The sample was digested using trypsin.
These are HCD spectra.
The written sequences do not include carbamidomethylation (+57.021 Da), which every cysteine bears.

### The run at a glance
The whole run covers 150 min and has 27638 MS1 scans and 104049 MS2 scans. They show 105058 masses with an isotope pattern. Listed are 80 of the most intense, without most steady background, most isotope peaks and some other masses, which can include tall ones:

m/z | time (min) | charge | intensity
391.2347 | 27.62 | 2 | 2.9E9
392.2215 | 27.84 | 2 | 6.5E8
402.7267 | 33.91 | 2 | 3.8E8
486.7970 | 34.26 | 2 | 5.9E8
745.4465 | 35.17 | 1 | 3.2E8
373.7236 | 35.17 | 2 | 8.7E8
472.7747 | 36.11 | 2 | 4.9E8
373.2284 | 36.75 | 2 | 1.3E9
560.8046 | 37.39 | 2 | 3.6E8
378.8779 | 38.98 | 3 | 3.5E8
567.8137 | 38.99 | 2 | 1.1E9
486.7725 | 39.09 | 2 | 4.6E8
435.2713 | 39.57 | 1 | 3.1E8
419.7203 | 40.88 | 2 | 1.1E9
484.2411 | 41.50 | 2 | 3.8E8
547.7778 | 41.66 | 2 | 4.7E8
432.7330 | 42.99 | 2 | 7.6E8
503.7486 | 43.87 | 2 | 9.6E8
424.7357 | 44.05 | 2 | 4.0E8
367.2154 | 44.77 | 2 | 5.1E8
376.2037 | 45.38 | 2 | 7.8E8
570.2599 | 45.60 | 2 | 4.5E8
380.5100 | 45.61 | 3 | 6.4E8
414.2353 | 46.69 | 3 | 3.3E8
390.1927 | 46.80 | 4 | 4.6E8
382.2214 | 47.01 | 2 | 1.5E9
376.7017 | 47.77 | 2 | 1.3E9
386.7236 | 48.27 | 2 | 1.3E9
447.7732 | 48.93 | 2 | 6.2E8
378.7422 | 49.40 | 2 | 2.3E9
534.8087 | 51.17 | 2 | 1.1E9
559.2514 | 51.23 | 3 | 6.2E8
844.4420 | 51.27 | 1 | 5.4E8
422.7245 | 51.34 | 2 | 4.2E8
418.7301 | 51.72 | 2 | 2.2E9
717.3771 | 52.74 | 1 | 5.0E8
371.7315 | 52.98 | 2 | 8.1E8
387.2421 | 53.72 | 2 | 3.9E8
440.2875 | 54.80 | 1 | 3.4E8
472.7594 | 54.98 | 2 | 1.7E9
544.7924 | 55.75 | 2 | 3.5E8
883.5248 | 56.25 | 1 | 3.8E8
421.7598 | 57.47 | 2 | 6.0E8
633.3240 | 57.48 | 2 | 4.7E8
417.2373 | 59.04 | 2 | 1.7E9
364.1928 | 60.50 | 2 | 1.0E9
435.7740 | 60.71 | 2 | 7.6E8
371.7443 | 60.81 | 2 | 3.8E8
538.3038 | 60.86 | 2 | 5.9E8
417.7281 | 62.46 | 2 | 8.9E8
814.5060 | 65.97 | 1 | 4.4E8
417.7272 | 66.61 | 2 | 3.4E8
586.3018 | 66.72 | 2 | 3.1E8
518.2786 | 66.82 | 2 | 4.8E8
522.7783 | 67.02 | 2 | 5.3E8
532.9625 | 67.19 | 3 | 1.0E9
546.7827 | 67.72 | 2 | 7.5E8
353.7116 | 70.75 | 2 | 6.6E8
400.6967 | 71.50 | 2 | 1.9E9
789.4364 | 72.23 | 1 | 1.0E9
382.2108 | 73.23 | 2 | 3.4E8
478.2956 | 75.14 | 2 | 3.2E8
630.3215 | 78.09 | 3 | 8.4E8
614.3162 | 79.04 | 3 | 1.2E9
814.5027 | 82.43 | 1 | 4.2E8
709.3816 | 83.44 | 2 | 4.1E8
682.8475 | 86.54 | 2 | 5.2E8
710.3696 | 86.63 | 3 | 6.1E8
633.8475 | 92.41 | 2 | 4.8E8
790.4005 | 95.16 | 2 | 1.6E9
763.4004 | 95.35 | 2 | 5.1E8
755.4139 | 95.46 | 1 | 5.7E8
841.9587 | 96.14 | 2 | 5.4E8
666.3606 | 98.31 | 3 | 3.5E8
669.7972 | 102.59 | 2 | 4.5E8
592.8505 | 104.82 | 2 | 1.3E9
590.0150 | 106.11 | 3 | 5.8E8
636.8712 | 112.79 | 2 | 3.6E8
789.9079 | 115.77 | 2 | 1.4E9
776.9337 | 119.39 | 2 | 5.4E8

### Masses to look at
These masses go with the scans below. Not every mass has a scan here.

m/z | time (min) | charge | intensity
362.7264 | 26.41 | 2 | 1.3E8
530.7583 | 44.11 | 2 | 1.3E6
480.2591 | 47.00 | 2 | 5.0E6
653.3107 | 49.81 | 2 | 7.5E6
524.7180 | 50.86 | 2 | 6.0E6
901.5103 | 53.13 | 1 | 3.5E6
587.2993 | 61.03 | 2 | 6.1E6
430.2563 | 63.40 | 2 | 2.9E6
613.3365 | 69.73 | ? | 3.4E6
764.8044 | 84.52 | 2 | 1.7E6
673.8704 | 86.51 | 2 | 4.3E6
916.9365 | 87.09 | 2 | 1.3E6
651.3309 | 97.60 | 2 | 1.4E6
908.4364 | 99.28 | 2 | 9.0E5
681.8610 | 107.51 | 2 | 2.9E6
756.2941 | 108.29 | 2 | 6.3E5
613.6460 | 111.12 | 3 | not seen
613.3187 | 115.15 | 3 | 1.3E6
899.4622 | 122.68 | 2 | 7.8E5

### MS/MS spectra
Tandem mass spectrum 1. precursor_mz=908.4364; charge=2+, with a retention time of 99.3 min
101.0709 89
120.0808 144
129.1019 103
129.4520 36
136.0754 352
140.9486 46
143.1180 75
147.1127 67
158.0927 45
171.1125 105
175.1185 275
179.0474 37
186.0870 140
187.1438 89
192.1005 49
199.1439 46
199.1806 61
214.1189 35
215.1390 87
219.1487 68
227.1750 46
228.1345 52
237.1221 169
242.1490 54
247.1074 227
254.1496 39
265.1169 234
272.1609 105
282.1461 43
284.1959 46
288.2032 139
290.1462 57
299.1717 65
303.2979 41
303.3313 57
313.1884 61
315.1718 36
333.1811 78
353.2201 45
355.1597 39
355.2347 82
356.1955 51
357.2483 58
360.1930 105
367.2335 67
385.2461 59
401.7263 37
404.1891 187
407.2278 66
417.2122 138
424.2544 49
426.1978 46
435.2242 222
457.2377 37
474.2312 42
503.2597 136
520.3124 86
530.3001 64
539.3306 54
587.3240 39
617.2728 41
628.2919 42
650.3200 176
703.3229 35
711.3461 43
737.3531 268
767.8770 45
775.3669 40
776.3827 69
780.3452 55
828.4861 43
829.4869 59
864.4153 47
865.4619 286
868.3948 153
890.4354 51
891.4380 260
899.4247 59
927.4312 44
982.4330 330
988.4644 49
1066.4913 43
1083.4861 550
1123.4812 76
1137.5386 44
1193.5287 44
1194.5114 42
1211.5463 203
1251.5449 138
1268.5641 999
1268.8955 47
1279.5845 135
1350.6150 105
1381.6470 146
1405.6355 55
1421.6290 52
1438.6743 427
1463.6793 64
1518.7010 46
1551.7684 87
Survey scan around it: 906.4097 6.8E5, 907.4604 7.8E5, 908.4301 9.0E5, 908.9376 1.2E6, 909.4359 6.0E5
Sequence: YTIGLGQTNMSFVNDR (prob. 99%)
Peak annotations: 101.0709: Q immonium | 120.0808: F immonium | 136.0754: Y immonium | 143.1180: int IG-CO | 158.0927: y1-NH3 | 171.1125: int IG | 175.1185: y1 | 186.0870: int GQ | 187.1438: int TI-CO | 214.1189: int VN | 215.1390: int TI | 228.1345: int GLG | 237.1221: a2 | 247.1074: b2-H2O | 254.1496: int TIG-H2O | 265.1169: b2 | 272.1609: int TIG | 284.1959: int IGL | 290.1462: y2 | 299.1717: int LGQ | 360.1930: b3-H2O | 385.2461: int TIGL | 404.1891: y3 | 407.2278: a4 | 417.2122: b4-H2O | 435.2242: b4 | 503.2597: y4 | 530.3001: b5-H2O | 587.3240: b6-H2O | 650.3200: y5 | 737.3531: y6 | 767.8770: y14-NH3 2+ | 776.3827: y14 2+ | 868.3948: y7 | 899.4247: parent-H2O 2+ | 982.4330: y8 | 1083.4861: y9 | 1193.5287: y10-H2O | 1194.5114: y10-NH3 | 1211.5463: y10 | 1251.5449: y11-NH3 | 1268.5641: y11 | 1381.6470: y12 | 1421.6290: y13-NH3 | 1438.6743: y13 | 1551.7684: y14

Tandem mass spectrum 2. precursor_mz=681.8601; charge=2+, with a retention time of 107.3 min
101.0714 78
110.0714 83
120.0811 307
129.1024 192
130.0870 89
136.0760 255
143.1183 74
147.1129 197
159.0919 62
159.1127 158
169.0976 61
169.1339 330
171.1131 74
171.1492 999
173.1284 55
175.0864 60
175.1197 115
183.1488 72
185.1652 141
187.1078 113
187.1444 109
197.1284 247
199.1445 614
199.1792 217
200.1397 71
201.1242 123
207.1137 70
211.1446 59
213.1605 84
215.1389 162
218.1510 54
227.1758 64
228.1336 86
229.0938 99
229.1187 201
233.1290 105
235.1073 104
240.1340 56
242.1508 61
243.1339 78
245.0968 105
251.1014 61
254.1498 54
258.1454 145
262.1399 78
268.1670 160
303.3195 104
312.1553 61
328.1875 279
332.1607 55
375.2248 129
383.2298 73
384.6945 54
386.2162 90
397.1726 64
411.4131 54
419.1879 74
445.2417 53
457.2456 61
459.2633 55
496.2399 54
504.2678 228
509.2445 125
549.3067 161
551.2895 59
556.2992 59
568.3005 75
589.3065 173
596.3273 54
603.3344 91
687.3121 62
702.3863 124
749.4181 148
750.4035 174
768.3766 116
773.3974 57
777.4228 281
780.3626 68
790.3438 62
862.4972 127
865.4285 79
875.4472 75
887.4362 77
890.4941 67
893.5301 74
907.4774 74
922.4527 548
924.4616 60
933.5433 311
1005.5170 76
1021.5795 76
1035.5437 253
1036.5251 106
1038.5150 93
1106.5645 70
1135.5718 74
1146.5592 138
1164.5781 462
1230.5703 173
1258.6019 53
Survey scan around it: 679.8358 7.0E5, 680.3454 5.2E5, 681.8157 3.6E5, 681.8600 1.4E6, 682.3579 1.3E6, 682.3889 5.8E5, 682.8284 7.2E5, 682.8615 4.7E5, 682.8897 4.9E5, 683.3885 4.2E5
Sequence: VVEIGDFVELDK (prob. 99%)
Peak annotations: 120.0811: F immonium | 129.1024: y1-H2O | 130.0870: y1-NH3 | 147.1129: y1 | 171.1492: a2 | 199.1445: b2 | 262.1399: y2 | 328.1875: b3 | 375.2248: y3 | 504.2678: y4 | 603.3344: y5 | 750.4035: y6 | 865.4285: y7 | 922.4527: y8 | 1035.5437: y9 | 1146.5592: y10-H2O | 1164.5781: y10

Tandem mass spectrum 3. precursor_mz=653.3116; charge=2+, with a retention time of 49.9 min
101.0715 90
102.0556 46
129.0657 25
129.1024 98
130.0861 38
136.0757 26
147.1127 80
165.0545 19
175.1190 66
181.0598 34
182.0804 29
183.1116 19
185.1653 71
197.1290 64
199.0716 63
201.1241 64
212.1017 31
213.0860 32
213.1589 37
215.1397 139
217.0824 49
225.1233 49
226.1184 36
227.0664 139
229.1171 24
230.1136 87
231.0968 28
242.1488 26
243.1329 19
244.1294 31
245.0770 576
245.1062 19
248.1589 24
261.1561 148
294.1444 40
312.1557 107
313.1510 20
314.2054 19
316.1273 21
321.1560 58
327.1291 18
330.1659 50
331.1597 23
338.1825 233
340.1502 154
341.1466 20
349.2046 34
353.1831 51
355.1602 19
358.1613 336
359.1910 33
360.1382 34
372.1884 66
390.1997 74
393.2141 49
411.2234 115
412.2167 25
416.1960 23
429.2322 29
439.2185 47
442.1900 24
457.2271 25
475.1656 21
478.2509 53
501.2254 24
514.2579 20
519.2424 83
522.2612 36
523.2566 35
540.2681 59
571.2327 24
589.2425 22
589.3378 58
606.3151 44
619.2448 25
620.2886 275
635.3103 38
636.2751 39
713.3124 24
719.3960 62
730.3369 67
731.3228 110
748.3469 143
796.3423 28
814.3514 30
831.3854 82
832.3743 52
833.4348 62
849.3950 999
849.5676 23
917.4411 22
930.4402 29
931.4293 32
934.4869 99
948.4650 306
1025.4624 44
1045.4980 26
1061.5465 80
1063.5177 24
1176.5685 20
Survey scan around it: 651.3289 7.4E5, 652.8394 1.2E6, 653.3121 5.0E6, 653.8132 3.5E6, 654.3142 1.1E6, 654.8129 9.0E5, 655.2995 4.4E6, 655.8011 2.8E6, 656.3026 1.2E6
Sequence: EDLVTQTEENK (prob. 99%)
Peak annotations: 101.0715: Q immonium | 102.0556: a1 | 129.1024: y1-H2O | 130.0861: y1-NH3 | 147.1127: y1 | 183.1116: int VT-H2O | 185.1653: int LV-CO | 201.1241: int VT | 212.1017: int TQ-H2O | 213.0860: int TE-H2O | 213.1589: int LV | 217.0824: a2 | 227.0664: b2-H2O | 229.1171: int DL | 230.1136: int TQ | 231.0968: int TE | 244.1294: y2-NH3 | 245.0770: b2 | 261.1561: y2 | 313.1510: int TQT-H2O | 314.2054: int LVT | 330.1659: a3 | 331.1597: int TQT | 340.1502: b3-H2O | 358.1613: b3 | 360.1382: int TEE | 372.1884: y3-H2O | 390.1997: y3 | 416.1960: y7-H2O 2+ | 429.2322: a4 | 439.2185: b4-H2O | 457.2271: b4 | 501.2254: y4-H2O | 519.2424: y4 | 540.2681: b5-H2O | 620.2886: y5 | 730.3369: y6-H2O | 731.3228: y6-NH3 | 748.3469: y6 | 831.3854: y7-H2O | 832.3743: y7-NH3 | 849.3950: y7 | 931.4293: y8-NH3 | 948.4650: y8 | 1061.5465: y9 | 1176.5685: y10

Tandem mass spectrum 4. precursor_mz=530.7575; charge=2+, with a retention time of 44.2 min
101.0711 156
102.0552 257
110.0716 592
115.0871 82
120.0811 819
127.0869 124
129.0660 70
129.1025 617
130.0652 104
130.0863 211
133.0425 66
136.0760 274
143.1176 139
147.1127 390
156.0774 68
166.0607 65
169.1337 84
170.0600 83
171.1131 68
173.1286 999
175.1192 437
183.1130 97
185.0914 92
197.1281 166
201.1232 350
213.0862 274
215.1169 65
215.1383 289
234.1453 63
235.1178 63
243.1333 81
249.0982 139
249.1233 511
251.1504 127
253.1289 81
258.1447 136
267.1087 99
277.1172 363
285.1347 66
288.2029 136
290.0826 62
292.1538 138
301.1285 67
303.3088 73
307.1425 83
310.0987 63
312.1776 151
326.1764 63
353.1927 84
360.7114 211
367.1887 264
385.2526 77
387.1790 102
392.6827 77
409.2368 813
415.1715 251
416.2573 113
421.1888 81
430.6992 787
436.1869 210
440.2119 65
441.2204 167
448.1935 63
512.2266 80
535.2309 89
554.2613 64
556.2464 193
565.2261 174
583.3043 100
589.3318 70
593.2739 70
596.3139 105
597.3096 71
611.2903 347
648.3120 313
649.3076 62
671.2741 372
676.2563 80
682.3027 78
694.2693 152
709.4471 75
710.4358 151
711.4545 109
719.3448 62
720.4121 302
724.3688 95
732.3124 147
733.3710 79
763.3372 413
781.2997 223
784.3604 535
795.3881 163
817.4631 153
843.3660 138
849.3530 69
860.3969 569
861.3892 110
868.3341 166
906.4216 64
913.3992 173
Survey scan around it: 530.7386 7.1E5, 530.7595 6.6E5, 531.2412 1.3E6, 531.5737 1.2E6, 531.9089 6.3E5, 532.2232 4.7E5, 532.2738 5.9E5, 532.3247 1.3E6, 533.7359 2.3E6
Sequence: TVPDLNNCK (prob. 99%)
Peak annotations: 129.1025: y1-H2O | 130.0863: y1-NH3 | 133.0425: C(cam) immonium | 147.1127: y1 | 173.1286: a2 | 183.1130: b2-H2O | 201.1232: b2 | 307.1425: y2 | 421.1888: y3 | 430.6992: y7 2+ | 440.2119: int PDLN | 535.2309: y4 | 648.3120: y5 | 763.3372: y6 | 843.3660: y7-NH3 | 860.3969: y7

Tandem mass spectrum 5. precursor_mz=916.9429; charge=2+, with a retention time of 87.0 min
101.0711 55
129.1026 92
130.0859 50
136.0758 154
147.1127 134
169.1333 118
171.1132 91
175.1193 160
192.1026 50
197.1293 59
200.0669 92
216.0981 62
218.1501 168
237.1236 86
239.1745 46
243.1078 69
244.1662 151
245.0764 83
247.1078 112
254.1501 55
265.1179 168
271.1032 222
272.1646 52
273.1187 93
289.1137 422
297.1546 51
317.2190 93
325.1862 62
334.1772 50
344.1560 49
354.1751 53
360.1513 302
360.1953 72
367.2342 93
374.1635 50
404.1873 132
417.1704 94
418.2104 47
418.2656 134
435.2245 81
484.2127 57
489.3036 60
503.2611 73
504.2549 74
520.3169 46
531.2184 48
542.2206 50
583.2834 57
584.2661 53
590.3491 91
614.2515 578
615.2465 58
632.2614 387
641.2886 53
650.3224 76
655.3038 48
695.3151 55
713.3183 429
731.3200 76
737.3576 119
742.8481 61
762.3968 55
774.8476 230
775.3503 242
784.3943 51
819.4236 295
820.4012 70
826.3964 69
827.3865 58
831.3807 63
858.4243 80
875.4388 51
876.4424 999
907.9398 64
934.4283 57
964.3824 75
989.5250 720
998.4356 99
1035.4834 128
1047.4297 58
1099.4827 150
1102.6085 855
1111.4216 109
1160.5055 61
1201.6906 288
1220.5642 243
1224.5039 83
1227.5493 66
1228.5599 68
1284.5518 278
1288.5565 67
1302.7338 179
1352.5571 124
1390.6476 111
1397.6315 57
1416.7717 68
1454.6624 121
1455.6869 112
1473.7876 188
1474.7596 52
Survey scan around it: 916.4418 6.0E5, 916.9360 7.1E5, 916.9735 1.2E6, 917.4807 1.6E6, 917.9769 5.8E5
Sequence: YTIGLGQTNM(+15.99)SFVNDR with an M+1 precursor (prob. 99%)
Peak annotations: 101.0711: Q immonium | 136.0758: Y immonium | 175.1193: y1 | 237.1236: a2 | 247.1078: b2-H2O | 265.1179: b2 | 273.1187: y2-NH3 | 360.1953: b3-H2O | 404.1873: y3 | 435.2245: b4 | 503.2611: y4 | 650.3224: y5 | 737.3576: y6 | 784.3943: y14 2+ | 826.3964: y15-NH3 2+ | 907.9398: parent-NH3 2+ | 998.4356: y8 | 1035.4834: y9-CH4SO | 1099.4827: y9 | 1220.5642: y11-CH4SO | 1227.5493: y10 | 1228.5599: y10 iso1 | 1284.5518: y11 | 1397.6315: y12 | 1454.6624: y13

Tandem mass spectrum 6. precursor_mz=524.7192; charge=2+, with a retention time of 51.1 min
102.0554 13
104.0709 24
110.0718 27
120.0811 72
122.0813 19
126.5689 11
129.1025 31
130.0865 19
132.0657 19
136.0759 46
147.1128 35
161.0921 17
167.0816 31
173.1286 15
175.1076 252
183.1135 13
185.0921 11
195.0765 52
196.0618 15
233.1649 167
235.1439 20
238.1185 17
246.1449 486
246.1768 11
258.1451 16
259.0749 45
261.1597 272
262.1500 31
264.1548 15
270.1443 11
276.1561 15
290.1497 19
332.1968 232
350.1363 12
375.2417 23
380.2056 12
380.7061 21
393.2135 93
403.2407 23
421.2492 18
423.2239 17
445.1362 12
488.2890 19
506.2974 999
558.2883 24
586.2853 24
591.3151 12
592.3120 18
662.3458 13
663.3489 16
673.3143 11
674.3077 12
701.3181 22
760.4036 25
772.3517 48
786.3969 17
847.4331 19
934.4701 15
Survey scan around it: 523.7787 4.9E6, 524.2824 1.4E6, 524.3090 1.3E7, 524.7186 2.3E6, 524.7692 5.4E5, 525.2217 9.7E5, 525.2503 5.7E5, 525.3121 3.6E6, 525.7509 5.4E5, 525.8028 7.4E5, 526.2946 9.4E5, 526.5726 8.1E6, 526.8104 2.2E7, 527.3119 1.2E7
Sequence: EM(+15.99)ADYFEK (prob. 90%)
Peak annotations: 102.0554: a1 | 120.0811: F immonium | 129.1025: y1-H2O | 130.0865: y1-NH3 | 136.0759: Y immonium | 147.1128: y1 | 258.1451: y2-H2O | 259.0749: b2-H2O | 276.1561: y2 | 423.2239: y3 | 445.1362: b4-H2O | 586.2853: y4 | 701.3181: y5 | 772.3517: y6

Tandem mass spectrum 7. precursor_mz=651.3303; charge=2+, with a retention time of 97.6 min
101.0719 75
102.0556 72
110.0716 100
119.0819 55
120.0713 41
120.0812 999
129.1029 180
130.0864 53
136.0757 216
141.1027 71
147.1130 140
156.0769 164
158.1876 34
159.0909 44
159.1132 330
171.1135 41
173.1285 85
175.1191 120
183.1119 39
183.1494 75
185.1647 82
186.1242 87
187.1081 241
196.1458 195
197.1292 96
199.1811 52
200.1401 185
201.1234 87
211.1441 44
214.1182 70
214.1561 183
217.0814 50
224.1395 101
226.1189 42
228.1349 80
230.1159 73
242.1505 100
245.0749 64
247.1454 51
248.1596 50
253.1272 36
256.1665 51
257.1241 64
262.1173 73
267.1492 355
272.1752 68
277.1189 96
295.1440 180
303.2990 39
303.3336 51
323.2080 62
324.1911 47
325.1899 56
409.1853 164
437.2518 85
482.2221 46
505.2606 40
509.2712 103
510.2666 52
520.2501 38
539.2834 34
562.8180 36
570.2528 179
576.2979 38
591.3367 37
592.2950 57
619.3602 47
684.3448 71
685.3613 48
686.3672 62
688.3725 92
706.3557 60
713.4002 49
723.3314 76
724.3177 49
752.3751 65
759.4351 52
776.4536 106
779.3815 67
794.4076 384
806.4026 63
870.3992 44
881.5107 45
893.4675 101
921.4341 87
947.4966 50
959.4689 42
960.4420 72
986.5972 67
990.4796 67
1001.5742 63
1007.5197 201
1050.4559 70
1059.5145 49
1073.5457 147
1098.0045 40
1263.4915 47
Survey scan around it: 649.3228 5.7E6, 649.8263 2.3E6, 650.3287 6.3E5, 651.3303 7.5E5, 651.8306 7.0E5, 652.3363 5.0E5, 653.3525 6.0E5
Sequence: FFNVGEVNFTK (prob. 99%)
Peak annotations: 102.0556: E immonium | 120.0812: F immonium | 129.1029: y1-H2O | 130.0864: y1-NH3 | 147.1130: y1 | 248.1596: y2 | 267.1492: a2 | 295.1440: b2 | 409.1853: b3 | 509.2712: y4 | 794.4076: y7 | 893.4675: y8 | 990.4796: y9-NH3 | 1007.5197: y9

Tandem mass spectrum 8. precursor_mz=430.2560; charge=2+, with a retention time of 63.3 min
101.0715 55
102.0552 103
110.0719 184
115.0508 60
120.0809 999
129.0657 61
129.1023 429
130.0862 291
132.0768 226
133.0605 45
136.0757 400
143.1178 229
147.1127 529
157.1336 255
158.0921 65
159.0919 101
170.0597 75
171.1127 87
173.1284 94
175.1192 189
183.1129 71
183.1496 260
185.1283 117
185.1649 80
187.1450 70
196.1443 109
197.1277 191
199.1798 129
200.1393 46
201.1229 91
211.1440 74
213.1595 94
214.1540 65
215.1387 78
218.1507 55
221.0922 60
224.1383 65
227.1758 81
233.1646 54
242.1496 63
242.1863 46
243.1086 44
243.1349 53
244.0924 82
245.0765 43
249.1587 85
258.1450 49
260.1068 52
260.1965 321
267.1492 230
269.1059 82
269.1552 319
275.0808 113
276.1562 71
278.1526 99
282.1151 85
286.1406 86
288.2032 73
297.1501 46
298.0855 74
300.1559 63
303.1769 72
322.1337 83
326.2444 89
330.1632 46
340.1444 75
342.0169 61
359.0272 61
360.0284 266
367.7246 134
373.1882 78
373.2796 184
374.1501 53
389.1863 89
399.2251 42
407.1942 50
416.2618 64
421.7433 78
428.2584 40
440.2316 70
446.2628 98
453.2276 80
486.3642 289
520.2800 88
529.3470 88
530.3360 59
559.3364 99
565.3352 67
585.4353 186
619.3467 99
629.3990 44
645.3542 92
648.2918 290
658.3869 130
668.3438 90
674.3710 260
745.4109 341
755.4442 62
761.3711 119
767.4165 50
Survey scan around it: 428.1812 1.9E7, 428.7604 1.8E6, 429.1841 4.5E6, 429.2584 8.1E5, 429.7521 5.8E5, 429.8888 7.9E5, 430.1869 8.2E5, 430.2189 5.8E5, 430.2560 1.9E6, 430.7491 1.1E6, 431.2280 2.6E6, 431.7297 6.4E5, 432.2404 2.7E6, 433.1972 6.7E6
Sequence: NCVIILK (prob. 99%)
Peak annotations: 129.1023: y1-H2O | 130.0862: y1-NH3 | 147.1127: y1 | 242.1863: y2-H2O | 260.1965: y2 | 275.0808: b2 | 373.2796: y3 | 374.1501: b3 | 421.7433: parent-NH3 2+ | 486.3642: y4 | 585.4353: y5
Likely interfering peptide: LADLGLEK, 2+, precursor 429.75. Ions: 185.1283: b2 | 276.1562: y2 | 300.1559: b3 | 446.2628: y4 | 674.3710: y6 | 745.4109: y7

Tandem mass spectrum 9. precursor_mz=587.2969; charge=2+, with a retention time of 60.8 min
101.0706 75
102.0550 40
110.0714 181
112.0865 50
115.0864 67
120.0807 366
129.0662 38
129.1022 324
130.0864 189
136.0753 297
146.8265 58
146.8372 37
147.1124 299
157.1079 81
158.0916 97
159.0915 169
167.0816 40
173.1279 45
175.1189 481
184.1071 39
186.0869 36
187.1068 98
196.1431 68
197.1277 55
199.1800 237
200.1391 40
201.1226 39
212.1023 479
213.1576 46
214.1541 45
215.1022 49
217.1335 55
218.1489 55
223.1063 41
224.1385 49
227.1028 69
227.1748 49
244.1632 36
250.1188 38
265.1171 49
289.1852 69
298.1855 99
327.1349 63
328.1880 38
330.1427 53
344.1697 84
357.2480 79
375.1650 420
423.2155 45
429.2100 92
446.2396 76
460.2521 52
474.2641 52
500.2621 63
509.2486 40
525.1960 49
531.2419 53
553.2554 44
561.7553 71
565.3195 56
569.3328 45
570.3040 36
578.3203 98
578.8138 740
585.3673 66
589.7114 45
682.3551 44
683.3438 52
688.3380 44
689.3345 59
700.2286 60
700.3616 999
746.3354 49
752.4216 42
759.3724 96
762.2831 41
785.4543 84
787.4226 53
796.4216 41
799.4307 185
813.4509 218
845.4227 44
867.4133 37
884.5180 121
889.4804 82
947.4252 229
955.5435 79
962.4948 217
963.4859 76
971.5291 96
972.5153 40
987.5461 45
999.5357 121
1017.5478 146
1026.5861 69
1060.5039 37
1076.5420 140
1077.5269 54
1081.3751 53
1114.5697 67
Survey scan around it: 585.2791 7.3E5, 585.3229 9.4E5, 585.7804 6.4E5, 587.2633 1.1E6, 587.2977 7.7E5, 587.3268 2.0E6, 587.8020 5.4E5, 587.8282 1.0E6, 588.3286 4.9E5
Sequence: PNYVPEAVER (prob. 99%)
Peak annotations: 102.0550: E immonium | 112.0865: R-NH3 immonium | 136.0753: Y immonium | 157.1079: y1-H2O | 158.0916: y1-NH3 | 175.1189: y1 | 184.1071: a2 | 212.1023: b2 | 375.1650: b3 | 474.2641: y4 | 682.3551: y6-H2O | 683.3438: y6-NH3 | 700.3616: y6 | 799.4307: y7 | 962.4948: y8 | 1076.5420: y9

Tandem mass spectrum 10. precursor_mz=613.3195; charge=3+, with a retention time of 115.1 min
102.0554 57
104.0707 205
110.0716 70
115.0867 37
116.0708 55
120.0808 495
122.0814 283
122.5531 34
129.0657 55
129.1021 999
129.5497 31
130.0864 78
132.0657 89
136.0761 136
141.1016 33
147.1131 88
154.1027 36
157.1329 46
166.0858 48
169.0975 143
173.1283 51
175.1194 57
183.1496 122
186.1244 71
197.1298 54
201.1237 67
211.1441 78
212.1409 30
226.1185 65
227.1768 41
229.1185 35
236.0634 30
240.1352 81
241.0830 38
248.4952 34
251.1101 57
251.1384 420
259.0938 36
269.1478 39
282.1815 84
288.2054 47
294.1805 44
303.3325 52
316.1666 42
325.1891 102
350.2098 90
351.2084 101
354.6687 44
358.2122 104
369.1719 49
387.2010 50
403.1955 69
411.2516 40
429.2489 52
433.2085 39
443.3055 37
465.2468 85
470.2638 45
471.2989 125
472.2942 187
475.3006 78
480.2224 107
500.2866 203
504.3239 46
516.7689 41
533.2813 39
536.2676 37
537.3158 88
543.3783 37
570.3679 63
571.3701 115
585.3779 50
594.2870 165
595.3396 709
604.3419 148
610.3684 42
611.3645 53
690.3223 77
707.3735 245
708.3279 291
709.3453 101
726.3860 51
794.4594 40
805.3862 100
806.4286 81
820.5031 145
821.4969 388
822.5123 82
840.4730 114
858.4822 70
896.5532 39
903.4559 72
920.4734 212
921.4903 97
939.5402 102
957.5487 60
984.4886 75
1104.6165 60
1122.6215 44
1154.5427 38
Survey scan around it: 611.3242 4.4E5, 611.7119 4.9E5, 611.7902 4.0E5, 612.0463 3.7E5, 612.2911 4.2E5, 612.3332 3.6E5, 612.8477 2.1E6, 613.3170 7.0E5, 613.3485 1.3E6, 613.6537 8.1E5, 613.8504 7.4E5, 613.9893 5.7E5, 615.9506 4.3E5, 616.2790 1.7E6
Sequence: IDHNLDPLNVLENGFK (prob. 99%)
Peak annotations: 102.0554: E immonium | 110.0716: H immonium | 120.0808: F immonium | 129.1021: y1-H2O | 130.0864: y1-NH3 | 147.1131: y1 | 201.1237: a2 | 229.1185: b2 | 294.1805: y2 | 325.1891: int PLN | 351.2084: y3 | 354.6687: b6 2+ | 403.1955: b7 2+ | 465.2468: y4 | 480.2224: b4 | 516.7689: b9 2+ | 594.2870: y5 | 690.3223: b6-H2O | 707.3735: y6 | 708.3279: b6 | 805.3862: b7 | 806.4286: y7 | 903.4559: y8-NH3 | 920.4734: y8

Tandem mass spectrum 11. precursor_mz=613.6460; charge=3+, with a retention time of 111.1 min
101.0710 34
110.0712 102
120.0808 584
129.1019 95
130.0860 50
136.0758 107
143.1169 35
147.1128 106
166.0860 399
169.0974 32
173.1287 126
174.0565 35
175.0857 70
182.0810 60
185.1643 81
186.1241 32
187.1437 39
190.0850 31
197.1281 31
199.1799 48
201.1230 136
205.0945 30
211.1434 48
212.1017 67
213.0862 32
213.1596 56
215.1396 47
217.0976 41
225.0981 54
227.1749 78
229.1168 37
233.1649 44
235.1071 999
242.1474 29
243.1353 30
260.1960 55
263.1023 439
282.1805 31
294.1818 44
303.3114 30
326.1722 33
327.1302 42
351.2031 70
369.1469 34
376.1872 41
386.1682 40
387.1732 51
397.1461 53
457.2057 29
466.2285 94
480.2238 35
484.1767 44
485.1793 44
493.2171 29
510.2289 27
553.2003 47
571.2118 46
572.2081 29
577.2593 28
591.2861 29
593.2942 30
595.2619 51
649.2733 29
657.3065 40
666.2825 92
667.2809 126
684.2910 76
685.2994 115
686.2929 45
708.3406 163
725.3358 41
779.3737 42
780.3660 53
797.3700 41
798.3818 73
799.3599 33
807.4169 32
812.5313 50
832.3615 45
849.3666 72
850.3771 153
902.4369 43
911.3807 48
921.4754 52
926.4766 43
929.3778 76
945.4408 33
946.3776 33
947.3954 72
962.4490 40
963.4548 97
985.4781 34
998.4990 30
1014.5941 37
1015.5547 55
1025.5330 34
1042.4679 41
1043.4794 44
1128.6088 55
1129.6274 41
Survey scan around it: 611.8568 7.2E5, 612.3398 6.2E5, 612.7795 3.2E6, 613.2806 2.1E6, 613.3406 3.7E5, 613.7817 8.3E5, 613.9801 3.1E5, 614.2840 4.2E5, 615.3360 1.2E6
Against scan 10, this peptide measures about 0.98 Da heavier. Recurring here: scan 10's b2, b4, b6, y1, y2 and y3. Moved by the same mass: that scan's y4 to 466.2285, y5 to 595.2619, y7 to 807.4169.
Sequence: IDHNLDPLNVLEN(+0.98)GFK (prob. 95%)
Peak annotations: 110.0712: H immonium | 120.0808: F immonium | 129.1019: y1-H2O | 130.0860: y1-NH3 | 147.1128: y1 | 201.1230: a2 | 229.1168: b2 | 294.1818: y2 | 326.1722: int LDP | 351.2031: y3 | 466.2285: y4 | 480.2238: b4 | 577.2593: y5-H2O | 593.2942: b5 | 595.2619: y5 | 708.3406: b6 | 807.4169: y7 | 921.4754: y8

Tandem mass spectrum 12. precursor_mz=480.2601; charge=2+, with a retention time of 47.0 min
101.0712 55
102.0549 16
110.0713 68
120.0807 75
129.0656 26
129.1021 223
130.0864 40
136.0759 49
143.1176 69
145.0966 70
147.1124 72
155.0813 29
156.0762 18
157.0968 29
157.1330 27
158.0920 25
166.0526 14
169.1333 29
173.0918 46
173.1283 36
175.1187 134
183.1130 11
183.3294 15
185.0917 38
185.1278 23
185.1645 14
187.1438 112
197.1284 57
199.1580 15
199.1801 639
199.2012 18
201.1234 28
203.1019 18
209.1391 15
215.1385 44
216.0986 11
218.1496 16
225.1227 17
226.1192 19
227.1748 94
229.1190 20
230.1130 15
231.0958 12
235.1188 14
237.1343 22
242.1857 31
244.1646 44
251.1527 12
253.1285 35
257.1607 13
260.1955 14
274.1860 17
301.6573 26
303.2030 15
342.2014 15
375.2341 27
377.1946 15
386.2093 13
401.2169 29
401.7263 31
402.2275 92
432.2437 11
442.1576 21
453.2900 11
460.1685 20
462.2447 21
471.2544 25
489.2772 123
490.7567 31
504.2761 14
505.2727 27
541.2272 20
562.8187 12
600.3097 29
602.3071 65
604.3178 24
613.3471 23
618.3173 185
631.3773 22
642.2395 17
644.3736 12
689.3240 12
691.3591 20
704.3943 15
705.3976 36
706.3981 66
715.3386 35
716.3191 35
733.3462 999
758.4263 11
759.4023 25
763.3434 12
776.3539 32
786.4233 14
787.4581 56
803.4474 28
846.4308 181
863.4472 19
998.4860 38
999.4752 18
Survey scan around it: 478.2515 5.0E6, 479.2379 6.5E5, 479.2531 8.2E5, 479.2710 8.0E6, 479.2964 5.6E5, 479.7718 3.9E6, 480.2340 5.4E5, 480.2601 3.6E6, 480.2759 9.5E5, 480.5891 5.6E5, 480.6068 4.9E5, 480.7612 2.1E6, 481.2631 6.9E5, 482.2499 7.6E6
Sequence: LIDENTVR (prob. 99%)
Peak annotations: 102.0549: E immonium | 158.0920: y1-NH3 | 173.1283: int TV-CO | 175.1187: y1 | 183.1130: int TV-H2O | 199.1801: a2 | 201.1234: int TV | 216.0986: int NT | 227.1748: b2 | 229.1190: int ID | 257.1607: y2-NH3 | 274.1860: y2 | 342.2014: b3 | 375.2341: y3 | 460.1685: int DENT | 489.2772: y4 | 600.3097: y5-H2O | 618.3173: y5 | 715.3386: y6-H2O | 716.3191: y6-NH3 | 733.3462: y6 | 846.4308: y7

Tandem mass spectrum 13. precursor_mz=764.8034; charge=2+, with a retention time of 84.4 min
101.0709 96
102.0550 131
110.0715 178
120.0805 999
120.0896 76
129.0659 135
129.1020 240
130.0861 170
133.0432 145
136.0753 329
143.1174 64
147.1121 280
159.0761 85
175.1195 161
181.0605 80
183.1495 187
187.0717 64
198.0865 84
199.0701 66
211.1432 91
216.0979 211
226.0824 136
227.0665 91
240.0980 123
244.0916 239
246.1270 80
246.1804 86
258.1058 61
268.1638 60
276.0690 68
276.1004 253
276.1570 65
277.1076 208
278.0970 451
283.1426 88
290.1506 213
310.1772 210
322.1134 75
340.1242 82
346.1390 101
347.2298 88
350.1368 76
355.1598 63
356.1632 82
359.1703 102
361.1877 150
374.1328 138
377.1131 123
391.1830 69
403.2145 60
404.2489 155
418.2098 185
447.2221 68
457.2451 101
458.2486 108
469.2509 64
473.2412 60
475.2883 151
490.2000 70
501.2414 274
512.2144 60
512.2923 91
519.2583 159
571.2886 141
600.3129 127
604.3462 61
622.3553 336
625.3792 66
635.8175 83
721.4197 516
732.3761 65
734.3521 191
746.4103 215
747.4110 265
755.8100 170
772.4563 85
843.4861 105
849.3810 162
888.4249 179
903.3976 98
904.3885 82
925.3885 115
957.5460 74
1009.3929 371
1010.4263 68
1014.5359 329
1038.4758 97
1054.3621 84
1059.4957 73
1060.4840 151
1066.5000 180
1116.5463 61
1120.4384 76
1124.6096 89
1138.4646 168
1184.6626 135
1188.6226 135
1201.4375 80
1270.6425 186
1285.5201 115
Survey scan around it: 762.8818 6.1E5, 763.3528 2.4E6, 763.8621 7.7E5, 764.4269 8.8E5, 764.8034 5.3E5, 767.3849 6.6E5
Sequence: QDFECDYNFYK (prob. 99%)
Peak annotations: 101.0709: a1 | 102.0550: E immonium | 120.0805: F immonium | 129.1020: y1-H2O | 130.0861: y1-NH3 | 133.0432: C(cam) immonium | 136.0753: Y immonium | 147.1121: y1 | 216.0979: a2 | 226.0824: b2-H2O | 227.0665: b2-NH3 | 244.0916: b2 | 310.1772: y2 | 359.1703: y5-NH3 2+ | 374.1328: b3-NH3 | 457.2451: y3 | 571.2886: y4 | 734.3521: y5 | 755.8100: parent-H2O 2+ | 849.3810: y6 | 1054.3621: b8-H2O | 1120.4384: y8-H2O | 1138.4646: y8 | 1201.4375: b9-H2O | 1285.5201: y9

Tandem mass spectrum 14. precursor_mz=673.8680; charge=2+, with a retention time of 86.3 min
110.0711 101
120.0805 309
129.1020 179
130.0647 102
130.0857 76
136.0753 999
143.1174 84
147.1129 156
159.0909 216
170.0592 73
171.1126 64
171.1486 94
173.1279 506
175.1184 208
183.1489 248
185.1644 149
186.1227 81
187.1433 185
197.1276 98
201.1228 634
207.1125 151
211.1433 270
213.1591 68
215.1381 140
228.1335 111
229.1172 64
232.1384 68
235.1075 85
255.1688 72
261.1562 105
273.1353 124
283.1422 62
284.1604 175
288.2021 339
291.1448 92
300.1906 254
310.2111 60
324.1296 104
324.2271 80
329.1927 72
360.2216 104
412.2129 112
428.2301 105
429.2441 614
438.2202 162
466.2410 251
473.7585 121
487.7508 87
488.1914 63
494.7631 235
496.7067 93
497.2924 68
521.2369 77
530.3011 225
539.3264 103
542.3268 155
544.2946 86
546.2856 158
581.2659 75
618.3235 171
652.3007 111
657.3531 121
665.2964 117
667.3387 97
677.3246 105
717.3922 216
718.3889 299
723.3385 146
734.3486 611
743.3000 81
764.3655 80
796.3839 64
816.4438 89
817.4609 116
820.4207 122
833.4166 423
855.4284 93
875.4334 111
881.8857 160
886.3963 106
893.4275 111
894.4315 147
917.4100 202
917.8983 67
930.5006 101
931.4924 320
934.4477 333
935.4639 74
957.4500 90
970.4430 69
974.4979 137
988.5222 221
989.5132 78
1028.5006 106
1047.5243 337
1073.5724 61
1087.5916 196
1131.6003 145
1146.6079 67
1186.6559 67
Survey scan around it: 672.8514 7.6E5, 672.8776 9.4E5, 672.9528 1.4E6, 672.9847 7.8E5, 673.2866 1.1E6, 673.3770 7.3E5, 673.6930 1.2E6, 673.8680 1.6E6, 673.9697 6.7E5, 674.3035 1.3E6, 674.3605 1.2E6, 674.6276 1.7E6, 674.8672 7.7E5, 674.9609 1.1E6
Sequence: SLVINYDLPANK (prob. 99%)
Peak annotations: 129.1020: y1-H2O | 130.0857: y1-NH3 | 136.0753: Y immonium | 147.1129: y1 | 173.1279: a2 | 201.1228: b2 | 261.1562: y2 | 300.1906: b3 | 412.2129: y4-NH3 | 429.2441: y4 | 542.3268: y5 | 657.3531: y6 | 820.4207: y7 | 934.4477: y8 | 1146.6079: y10

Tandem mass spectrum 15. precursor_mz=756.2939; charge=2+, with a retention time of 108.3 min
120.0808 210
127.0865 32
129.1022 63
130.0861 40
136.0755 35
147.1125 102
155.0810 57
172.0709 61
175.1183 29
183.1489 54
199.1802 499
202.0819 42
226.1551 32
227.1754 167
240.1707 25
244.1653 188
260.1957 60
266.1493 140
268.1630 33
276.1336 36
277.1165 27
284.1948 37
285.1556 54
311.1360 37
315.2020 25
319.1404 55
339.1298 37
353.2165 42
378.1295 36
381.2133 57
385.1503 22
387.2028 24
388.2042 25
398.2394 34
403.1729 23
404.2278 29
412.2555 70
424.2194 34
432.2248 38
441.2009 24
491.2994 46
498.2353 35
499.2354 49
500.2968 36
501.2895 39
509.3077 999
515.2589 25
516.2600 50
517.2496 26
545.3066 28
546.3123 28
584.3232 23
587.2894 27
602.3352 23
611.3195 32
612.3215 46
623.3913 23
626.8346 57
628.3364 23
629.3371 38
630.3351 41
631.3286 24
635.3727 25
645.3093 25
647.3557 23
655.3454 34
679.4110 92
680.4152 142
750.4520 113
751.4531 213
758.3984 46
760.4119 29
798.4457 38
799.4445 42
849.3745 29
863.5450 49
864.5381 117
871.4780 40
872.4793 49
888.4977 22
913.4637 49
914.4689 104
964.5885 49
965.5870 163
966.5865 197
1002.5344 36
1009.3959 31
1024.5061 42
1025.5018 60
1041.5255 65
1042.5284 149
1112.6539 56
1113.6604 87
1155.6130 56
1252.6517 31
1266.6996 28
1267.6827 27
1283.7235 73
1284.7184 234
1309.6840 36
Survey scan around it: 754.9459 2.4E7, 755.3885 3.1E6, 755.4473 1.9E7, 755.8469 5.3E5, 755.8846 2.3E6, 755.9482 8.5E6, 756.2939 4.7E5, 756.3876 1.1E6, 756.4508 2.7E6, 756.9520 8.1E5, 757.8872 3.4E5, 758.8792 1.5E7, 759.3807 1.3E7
Sequence: (-17.03)-QDFECDYNFYK (prob. 90%)
Peak annotations: 120.0808: F immonium | 129.1022: y1-H2O | 130.0861: y1-NH3 | 136.0755: Y immonium | 147.1125: y1 | 849.3745: y6 | 1009.3959: y7

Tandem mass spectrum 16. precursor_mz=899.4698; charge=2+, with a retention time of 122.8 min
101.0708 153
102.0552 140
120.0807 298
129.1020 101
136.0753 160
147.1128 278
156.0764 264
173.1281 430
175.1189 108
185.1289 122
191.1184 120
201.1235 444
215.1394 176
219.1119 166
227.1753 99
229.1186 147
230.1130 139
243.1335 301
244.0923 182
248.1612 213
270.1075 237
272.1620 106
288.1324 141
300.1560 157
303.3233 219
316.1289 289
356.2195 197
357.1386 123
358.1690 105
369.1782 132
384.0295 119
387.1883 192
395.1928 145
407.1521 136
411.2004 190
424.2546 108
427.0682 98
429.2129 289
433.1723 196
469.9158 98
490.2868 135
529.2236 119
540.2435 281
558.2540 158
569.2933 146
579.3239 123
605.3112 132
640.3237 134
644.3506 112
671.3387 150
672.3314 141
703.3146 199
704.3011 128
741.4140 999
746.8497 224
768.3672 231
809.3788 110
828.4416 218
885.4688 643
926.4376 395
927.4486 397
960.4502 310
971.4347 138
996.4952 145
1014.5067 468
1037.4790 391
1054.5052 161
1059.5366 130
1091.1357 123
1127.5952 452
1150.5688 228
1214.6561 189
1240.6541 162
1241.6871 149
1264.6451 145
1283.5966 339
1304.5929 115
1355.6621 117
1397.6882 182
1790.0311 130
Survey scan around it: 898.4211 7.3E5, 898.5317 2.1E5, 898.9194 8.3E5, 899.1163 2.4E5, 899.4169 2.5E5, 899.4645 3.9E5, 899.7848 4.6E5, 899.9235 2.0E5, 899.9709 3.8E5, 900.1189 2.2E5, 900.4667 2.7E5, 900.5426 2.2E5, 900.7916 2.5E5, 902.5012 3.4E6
Sequence: EWLELLEGSPPAESLK (prob. 99%)
Peak annotations: 102.0552: a1 | 129.1020: y1-H2O | 147.1128: y1 | 288.1324: a2 | 300.1560: int LEG | 316.1289: b2 | 356.2195: int LEL | 387.1883: int LEGS | 395.1928: int PPAE | 411.2004: b3-H2O | 429.2129: b3 | 540.2435: b4-H2O | 558.2540: b4 | 671.3387: b5 | 741.4140: y7 | 828.4416: y8 | 885.4688: y9 | 996.4952: y10-H2O | 1014.5067: y10 | 1127.5952: y11

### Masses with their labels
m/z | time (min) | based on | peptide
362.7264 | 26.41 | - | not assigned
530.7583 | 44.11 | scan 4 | TVPDLNNCK
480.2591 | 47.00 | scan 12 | LIDENTVR
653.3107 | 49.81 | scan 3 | EDLVTQTEENK
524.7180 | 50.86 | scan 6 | EM(+15.99)ADYFEK
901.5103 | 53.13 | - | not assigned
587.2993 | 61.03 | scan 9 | PNYVPEAVER
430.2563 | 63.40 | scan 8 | NCVIILK
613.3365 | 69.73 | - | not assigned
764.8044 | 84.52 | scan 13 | QDFECDYNFYK
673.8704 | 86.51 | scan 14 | SLVINYDLPANK
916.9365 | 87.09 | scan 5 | YTIGLGQTNM(+15.99)SFVNDR with an M+1 precursor
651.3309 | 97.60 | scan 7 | FFNVGEVNFTK
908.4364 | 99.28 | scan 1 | YTIGLGQTNMSFVNDR
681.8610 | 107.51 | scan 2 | VVEIGDFVELDK
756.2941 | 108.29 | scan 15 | (-17.03)-QDFECDYNFYK
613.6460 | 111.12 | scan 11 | IDHNLDPLNVLEN(+0.98)GFK
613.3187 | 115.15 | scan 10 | IDHNLDPLNVLENGFK
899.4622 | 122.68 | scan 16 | EWLELLEGSPPAESLK